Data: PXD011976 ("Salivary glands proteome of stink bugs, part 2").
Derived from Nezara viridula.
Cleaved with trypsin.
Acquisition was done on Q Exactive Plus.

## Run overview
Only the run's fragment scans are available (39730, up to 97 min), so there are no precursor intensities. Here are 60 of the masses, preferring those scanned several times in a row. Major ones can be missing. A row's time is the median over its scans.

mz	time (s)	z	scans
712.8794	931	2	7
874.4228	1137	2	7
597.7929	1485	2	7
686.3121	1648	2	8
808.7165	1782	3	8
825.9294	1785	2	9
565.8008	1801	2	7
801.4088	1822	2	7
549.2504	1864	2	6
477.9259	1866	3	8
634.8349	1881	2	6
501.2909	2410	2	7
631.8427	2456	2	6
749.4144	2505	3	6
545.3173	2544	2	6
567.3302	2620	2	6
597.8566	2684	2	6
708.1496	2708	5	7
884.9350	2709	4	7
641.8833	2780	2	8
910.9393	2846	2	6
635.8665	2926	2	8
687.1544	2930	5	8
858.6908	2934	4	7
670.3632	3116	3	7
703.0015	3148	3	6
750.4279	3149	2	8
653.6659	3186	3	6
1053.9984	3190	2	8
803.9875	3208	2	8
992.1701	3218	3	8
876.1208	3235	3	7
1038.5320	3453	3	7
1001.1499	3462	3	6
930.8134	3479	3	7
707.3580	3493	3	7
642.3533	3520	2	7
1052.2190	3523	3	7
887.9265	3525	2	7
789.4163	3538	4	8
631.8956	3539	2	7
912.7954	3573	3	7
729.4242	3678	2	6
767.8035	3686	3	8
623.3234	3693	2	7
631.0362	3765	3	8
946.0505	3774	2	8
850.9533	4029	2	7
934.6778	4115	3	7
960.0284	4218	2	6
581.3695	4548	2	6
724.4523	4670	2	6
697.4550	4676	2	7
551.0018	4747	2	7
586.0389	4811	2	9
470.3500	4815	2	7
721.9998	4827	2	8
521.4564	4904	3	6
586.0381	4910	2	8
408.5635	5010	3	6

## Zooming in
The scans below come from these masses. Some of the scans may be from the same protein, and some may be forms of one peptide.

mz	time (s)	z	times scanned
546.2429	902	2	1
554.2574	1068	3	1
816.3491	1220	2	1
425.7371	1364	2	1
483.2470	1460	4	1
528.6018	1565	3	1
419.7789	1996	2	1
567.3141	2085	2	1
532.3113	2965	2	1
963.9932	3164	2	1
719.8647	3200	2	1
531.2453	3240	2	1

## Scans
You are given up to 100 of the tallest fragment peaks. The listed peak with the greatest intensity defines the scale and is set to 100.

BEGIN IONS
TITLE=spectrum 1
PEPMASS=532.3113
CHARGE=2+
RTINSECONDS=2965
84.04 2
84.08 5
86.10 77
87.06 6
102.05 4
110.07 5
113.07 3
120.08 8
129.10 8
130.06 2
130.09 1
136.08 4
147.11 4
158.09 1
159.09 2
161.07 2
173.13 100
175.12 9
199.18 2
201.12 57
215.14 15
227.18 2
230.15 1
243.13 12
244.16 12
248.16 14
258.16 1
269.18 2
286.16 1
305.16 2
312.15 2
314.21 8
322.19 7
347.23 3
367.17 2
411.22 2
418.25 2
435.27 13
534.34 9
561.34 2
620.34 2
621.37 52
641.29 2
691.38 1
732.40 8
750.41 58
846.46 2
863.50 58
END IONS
Putative IDs:
1) SLLESVLFR, 0.99
Protein: WD repeat-containing protein 43 (NEZAVI_LOCUS6010, A0A9P0H5G8)
Fragment matches: {"84.04": "imm. E-H2O", "86.10": "imm. L/I", "102.05": "imm. E", "120.08": "imm. F", "158.09": "y1-NH3", "173.13": "a2", "175.12": "y1", "199.18": "int. LL-CO", "201.12": "b2", "215.14": "int. LE-CO", "227.18": "int. LL", "243.13": "int. LE", "305.16": "y2-NH3", "314.21": "b3", "322.19": "y2", "418.25": "y3-NH3", "435.27": "y3", "534.34": "y4", "621.37": "y5", "732.40": "y6-H2O", "750.41": "y6", "846.46": "y7-NH3", "863.50": "y7"}

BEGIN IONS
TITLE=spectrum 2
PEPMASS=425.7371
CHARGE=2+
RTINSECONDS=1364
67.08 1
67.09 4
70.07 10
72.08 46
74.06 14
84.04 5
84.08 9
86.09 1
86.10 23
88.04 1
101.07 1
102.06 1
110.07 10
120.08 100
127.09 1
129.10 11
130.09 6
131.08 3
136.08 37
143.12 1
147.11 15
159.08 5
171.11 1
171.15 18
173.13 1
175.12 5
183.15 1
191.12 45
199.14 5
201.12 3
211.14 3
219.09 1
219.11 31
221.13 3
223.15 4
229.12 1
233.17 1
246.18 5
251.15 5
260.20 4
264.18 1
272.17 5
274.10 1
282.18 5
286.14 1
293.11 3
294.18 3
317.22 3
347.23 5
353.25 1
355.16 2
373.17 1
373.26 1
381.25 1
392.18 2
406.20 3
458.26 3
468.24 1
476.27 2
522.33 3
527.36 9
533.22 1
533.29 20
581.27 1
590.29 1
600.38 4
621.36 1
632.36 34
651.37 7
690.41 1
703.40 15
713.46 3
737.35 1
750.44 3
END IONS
Putative IDs:
1) FAVGESIK, 0.99
Protein: WD repeat-containing protein 43 (NEZAVI_LOCUS6010, A0A9P0H5G8)
Fragment matches: {"72.08": "imm. V", "84.04": "imm. E-H2O", "84.08": "imm. K-NH3", "86.10": "imm. L/I", "102.06": "imm. E", "120.08": "imm. F", "129.10": "y1-H2O", "130.09": "y1-NH3", "143.12": "int. AV-CO", "147.11": "y1", "171.11": "int. AV", "173.13": "int. SI-CO", "191.12": "a2", "201.12": "int. SI", "219.11": "b2", "260.20": "y2", "274.10": "int. GES", "286.14": "int. VGE", "347.23": "y3", "373.17": "int. VGES", "458.26": "y4-H2O", "476.27": "y4", "533.29": "y5", "632.36": "y6", "703.40": "y7"}

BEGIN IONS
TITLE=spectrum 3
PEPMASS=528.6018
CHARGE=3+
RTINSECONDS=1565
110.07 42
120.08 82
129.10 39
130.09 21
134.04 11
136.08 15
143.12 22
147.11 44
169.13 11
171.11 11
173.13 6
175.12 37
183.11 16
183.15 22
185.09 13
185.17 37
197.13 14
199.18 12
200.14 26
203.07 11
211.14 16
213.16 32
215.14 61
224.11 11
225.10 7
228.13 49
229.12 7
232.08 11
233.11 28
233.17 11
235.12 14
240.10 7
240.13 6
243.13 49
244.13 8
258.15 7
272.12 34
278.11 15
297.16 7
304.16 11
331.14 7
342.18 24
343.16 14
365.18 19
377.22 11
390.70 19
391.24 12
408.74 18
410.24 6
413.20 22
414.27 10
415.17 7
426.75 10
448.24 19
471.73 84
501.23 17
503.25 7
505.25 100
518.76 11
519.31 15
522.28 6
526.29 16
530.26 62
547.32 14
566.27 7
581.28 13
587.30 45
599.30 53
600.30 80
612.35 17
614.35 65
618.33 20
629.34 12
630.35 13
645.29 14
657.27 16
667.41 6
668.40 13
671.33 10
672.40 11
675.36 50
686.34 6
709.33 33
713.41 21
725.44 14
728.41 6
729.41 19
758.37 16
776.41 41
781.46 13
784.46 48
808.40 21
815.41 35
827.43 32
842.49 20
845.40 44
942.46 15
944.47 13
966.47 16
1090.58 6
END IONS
Putative IDs:
1) LEGGHSGAVTGLGWSR, 0.99
Protein: WD repeat-containing protein 43 (NEZAVI_LOCUS6010, A0A9P0H5G8)
Fragment matches: {"110.07": "imm. H", "175.12": "y1", "215.14": "a2", "228.13": "int. GAV", "240.13": "int. VTG-H2O", "243.13": "b2", "244.13": "y4-H2O^2+", "258.15": "int. VTG", "331.14": "int. GWS", "505.25": "y4", "618.33": "y5", "671.33": "y14^2+", "675.36": "y6", "709.33": "b8", "776.41": "y7", "808.40": "b9", "966.47": "b11", "1090.58": "y11"}

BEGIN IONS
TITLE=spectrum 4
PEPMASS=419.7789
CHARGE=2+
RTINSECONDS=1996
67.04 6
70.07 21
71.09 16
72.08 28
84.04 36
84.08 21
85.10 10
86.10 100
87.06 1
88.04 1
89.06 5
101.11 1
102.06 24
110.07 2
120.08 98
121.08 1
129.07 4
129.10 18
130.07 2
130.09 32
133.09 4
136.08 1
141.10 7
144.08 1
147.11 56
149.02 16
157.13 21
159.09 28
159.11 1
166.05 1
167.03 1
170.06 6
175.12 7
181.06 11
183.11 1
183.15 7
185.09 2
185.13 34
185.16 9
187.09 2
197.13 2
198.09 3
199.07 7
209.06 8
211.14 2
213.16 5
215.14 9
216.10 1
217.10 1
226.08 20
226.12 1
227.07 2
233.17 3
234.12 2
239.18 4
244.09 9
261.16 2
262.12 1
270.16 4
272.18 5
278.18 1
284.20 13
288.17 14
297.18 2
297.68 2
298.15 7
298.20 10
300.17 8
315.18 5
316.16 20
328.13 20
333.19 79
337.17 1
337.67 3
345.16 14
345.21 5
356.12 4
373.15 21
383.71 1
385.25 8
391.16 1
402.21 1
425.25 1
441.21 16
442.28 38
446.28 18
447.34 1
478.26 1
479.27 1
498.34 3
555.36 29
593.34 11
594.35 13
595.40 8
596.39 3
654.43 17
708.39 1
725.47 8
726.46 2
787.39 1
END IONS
Putative IDs:
1) LAVLGPLR, 0.99
Protein: WD repeat-containing protein 43 (NEZAVI_LOCUS6010, A0A9P0H5G8)
Fragment matches: {"70.07": "imm. P", "72.08": "imm. V", "86.10": "imm. L/I", "157.13": "a2", "175.12": "y1", "185.13": "b2", "278.18": "y5^2+", "284.20": "b3", "385.25": "y3", "425.25": "y4-NH3", "442.28": "y4", "555.36": "y5", "654.43": "y6", "725.47": "y7"}

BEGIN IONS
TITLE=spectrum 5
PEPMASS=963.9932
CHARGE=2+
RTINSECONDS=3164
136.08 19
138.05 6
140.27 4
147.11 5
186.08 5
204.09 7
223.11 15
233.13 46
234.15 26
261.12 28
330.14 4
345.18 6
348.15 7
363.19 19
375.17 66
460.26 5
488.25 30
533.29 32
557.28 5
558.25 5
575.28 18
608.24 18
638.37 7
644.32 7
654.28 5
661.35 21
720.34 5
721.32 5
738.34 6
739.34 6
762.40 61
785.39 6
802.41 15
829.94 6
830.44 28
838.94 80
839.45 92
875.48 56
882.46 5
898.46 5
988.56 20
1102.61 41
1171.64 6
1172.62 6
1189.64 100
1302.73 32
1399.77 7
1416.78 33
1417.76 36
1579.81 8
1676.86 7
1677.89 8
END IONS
Putative IDs:
1) YSPYNLSNLLTQGLESK, 0.99
Protein: WD repeat-containing protein 43 (NEZAVI_LOCUS6010, A0A9P0H5G8)
Fragment matches: {"136.08": "imm. Y", "147.11": "y1", "223.11": "a2", "233.13": "int. PY-CO", "234.15": "y2", "261.12": "int. PY", "330.14": "b3-H2O", "345.18": "y3-H2O", "348.15": "b3", "363.19": "y3", "375.17": "int. PYN", "488.25": "int. PYNL", "533.29": "y5", "575.28": "int. PYNLS", "608.24": "b5-NH3", "644.32": "y6-NH3", "661.35": "y6", "720.34": "b6-H2O", "721.32": "b6-NH3", "738.34": "b6", "762.40": "y7", "829.94": "y15-H2O^2+", "830.44": "y15-NH3^2+", "838.94": "y15^2+", "839.45": "y15^2+ iso1", "875.48": "y8", "882.46": "y16^2+", "988.56": "y9", "1102.61": "y10", "1171.64": "y11-H2O", "1172.62": "y11-NH3", "1189.64": "y11", "1302.73": "y12", "1416.78": "y13", "1579.81": "y14", "1676.86": "y15"}

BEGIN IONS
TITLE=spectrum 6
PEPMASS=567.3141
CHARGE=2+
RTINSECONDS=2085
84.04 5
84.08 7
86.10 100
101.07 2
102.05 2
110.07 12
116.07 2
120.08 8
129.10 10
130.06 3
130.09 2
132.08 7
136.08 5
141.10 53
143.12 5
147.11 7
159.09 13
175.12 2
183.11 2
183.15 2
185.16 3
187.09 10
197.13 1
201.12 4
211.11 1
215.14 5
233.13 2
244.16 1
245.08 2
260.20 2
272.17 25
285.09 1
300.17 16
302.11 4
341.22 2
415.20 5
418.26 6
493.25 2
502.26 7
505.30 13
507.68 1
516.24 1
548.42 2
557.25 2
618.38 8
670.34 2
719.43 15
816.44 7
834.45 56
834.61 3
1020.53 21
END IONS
Putative IDs:
1) IWDTISGTLK, 0.99
Protein: WD repeat-containing protein 43 (NEZAVI_LOCUS6010, A0A9P0H5G8)
Fragment matches: {"84.08": "imm. K-NH3", "86.10": "imm. L/I", "129.10": "y1-H2O", "130.09": "y1-NH3", "147.11": "y1", "159.09": "imm. W", "183.11": "int. IS-H2O", "197.13": "int. TI-H2O", "201.12": "int. IS", "215.14": "int. TI", "260.20": "y2", "272.17": "a2", "300.17": "b2", "302.11": "int. WD", "415.20": "b3", "418.26": "y4", "502.26": "y9-NH3^2+", "505.30": "y5", "516.24": "b4", "618.38": "y6", "719.43": "y7", "816.44": "y8-H2O", "834.45": "y8", "1020.53": "y9"}

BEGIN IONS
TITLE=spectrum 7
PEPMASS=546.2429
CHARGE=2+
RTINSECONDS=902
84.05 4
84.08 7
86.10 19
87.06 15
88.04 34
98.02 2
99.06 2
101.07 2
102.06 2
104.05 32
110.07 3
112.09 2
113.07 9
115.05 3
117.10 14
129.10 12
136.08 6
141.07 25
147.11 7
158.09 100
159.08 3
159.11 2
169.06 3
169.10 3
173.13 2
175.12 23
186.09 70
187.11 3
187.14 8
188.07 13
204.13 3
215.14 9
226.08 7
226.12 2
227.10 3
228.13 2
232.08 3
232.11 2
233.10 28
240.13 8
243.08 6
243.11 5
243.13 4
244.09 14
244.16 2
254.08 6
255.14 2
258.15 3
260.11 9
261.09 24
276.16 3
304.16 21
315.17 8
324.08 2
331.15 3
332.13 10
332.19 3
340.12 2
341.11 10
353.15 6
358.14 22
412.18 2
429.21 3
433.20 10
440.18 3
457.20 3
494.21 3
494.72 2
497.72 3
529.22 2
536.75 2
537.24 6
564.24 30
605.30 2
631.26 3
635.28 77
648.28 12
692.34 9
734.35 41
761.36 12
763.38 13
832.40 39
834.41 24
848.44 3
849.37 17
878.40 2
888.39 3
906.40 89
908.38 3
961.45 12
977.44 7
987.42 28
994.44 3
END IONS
Putative IDs:
1) NAGDVAMEER, 0.99
Protein: WD repeat-containing protein 43 (NEZAVI_LOCUS6010, A0A9P0H5G8)
Fragment matches: {"84.05": "imm. E-H2O", "87.06": "a1", "88.04": "imm. D", "102.06": "imm. E", "104.05": "imm. M", "112.09": "imm. R-NH3", "158.09": "a2", "169.06": "b2-NH3", "175.12": "y1", "186.09": "b2", "226.08": "b3-NH3", "233.10": "int. ME-CO", "243.08": "int. ME-H2O", "243.11": "b3", "244.09": "int. AGD", "261.09": "int. ME", "304.16": "y2", "332.13": "int. AME", "340.12": "b4-H2O", "341.11": "b4-NH3", "358.14": "b4", "429.21": "a5", "433.20": "y3", "440.18": "b5-NH3", "457.20": "b5", "537.24": "precursor-H2O^2+", "564.24": "y4", "635.28": "y5", "734.35": "y6", "849.37": "y7", "888.39": "y8-H2O", "906.40": "y8", "977.44": "y9"}

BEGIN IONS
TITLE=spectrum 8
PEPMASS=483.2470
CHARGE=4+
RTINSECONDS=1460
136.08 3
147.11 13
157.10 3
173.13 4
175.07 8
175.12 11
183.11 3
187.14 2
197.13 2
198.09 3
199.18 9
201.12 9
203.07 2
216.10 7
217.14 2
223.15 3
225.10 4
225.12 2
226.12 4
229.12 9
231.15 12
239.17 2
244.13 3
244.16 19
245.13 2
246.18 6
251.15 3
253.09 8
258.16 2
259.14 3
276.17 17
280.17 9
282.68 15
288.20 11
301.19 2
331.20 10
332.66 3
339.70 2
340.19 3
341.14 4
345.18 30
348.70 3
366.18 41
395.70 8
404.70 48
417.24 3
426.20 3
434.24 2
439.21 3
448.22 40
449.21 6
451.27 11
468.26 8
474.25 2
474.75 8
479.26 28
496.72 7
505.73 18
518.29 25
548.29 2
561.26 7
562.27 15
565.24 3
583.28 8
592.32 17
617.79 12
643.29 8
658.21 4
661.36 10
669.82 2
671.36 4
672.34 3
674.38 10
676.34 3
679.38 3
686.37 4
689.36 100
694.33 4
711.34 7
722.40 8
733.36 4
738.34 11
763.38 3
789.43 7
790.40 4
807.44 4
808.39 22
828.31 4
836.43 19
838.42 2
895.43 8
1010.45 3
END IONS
Putative IDs:
1) LDHIISQLDSPQDHSPK, 0.99
Protein: WD repeat-containing protein 43 (NEZAVI_LOCUS6010, A0A9P0H5G8)
Fragment matches: {"147.11": "y1", "157.10": "y3-H2O^2+", "175.07": "int. DS-CO", "198.09": "int. SQ-H2O", "201.12": "a2", "203.07": "int. DS", "216.10": "int. SQ", "223.15": "int. HI-CO", "225.10": "int. HS", "226.12": "y4-NH3^2+", "229.12": "b2", "244.16": "y2", "251.15": "int. HI", "253.09": "int. DH", "331.20": "y3", "340.19": "b6^2+", "341.14": "int. PQD", "366.18": "b3", "395.70": "y7-H2O^2+", "404.70": "y7^2+", "439.21": "y8-H2O^2+", "448.22": "y8^2+", "451.27": "a4", "468.26": "y4", "479.26": "b4", "496.72": "y9-H2O^2+", "505.73": "y9^2+", "562.27": "y10^2+", "565.24": "int. PQDHS", "583.28": "y5", "617.79": "y11-NH3^2+", "661.36": "b6-H2O", "669.82": "y12^2+", "679.38": "b6", "711.34": "y6", "789.43": "b7-H2O", "790.40": "b7-NH3", "807.44": "b7", "808.39": "y7", "895.43": "y8", "1010.45": "y9"}

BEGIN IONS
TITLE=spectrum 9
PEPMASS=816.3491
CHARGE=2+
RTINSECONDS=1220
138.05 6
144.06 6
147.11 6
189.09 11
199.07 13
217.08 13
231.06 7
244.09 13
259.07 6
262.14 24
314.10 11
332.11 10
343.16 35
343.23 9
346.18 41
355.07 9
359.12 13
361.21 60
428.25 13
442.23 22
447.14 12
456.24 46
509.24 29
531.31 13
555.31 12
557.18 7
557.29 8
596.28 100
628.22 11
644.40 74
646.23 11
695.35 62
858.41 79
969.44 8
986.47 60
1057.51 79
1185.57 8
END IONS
Putative IDs:
1) DTDDQAQYVSYGNR, 0.99
Protein: WD repeat-containing protein 43 (NEZAVI_LOCUS6010, A0A9P0H5G8)
Fragment matches: {"189.09": "a2", "199.07": "b2-H2O", "217.08": "b2", "244.09": "int. DQ", "314.10": "b3-H2O", "332.11": "b3", "346.18": "y3", "359.12": "int. DDQ", "447.14": "b4", "509.24": "y4", "557.18": "b5-H2O", "596.28": "y5", "628.22": "b6-H2O", "646.23": "b6", "695.35": "y6", "858.41": "y7", "969.44": "y8-NH3", "986.47": "y8", "1057.51": "y9", "1185.57": "y10"}

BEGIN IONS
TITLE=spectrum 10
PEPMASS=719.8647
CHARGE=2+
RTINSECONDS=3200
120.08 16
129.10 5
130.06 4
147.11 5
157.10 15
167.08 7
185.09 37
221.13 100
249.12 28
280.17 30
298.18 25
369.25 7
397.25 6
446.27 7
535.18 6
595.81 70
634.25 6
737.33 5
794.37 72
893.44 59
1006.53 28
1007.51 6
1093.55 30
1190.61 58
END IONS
Putative IDs:
1) TFPSIVGC[+57.0215]MWLK, 0.99
Protein: WD repeat-containing protein 43 (NEZAVI_LOCUS6010, A0A9P0H5G8)
Fragment matches: {"120.08": "imm. F", "129.10": "y1-H2O", "147.11": "y1", "157.10": "int. VG", "167.08": "int. PS-H2O", "185.09": "int. PS", "221.13": "a2", "249.12": "b2", "280.17": "int. PSI-H2O", "298.18": "int. PSI", "397.25": "int. PSIV", "446.27": "y3", "535.18": "int. GC[+57.0215]MW", "595.81": "y10^2+", "794.37": "y6", "893.44": "y7", "1006.53": "y8", "1093.55": "y9", "1190.61": "y10"}

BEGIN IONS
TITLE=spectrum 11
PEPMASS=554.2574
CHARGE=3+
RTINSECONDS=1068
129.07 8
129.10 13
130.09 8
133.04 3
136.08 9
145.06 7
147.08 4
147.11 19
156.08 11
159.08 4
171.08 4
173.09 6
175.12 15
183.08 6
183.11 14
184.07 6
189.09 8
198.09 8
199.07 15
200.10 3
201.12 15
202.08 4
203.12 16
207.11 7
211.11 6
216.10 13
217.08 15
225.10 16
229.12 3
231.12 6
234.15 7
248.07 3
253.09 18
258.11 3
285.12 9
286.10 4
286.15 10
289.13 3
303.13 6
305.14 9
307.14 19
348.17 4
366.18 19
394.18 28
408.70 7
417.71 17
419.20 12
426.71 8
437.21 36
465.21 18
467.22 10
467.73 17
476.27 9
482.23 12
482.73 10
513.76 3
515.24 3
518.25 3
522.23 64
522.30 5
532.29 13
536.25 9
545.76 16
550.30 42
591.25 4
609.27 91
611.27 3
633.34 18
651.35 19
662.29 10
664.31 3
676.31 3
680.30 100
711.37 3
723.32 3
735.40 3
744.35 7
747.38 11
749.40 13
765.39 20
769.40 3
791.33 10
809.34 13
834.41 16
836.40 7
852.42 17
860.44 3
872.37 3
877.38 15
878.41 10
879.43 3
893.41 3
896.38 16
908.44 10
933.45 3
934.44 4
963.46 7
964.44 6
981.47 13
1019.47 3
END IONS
Putative IDs: no reliable match

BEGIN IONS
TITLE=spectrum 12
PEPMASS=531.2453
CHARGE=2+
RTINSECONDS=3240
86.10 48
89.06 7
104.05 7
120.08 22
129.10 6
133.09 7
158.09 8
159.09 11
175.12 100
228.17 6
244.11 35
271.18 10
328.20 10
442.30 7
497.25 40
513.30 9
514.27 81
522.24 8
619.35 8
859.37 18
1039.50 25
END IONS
Putative IDs: no peptide assigned

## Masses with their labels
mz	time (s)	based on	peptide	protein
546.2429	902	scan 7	NAGDVAMEER	WD repeat-containing protein 43 (A0A9P0H5G8)
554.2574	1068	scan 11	no label	-
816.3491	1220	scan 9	DTDDQAQYVSYGNR	WD repeat-containing protein 43 (A0A9P0H5G8)
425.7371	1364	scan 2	FAVGESIK	WD repeat-containing protein 43 (A0A9P0H5G8)
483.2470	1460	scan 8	LDHIISQLDSPQDHSPK	WD repeat-containing protein 43 (A0A9P0H5G8)
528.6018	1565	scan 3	LEGGHSGAVTGLGWSR	WD repeat-containing protein 43 (A0A9P0H5G8)
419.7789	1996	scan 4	LAVLGPLR	WD repeat-containing protein 43 (A0A9P0H5G8)
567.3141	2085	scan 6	IWDTISGTLK	WD repeat-containing protein 43 (A0A9P0H5G8)
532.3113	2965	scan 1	SLLESVLFR	WD repeat-containing protein 43 (A0A9P0H5G8)
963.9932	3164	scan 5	YSPYNLSNLLTQGLESK	WD repeat-containing protein 43 (A0A9P0H5G8)
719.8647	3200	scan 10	TFPSIVGC[+57.0215]MWLK	WD repeat-containing protein 43 (A0A9P0H5G8)
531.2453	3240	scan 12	no label	-

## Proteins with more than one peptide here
- Scans 1, 2, 3, 4, 5, 6, 7, 8, 9 and 10: 10 peptides of WD repeat-containing protein 43 (NEZAVI_LOCUS6010, A0A9P0H5G8). These scans cover residues 33-42, 108-123, 233-240, 354-367, 369-378, 393-409, 412-420, 453-464, 495-502 and 508-524 of its 571 residues.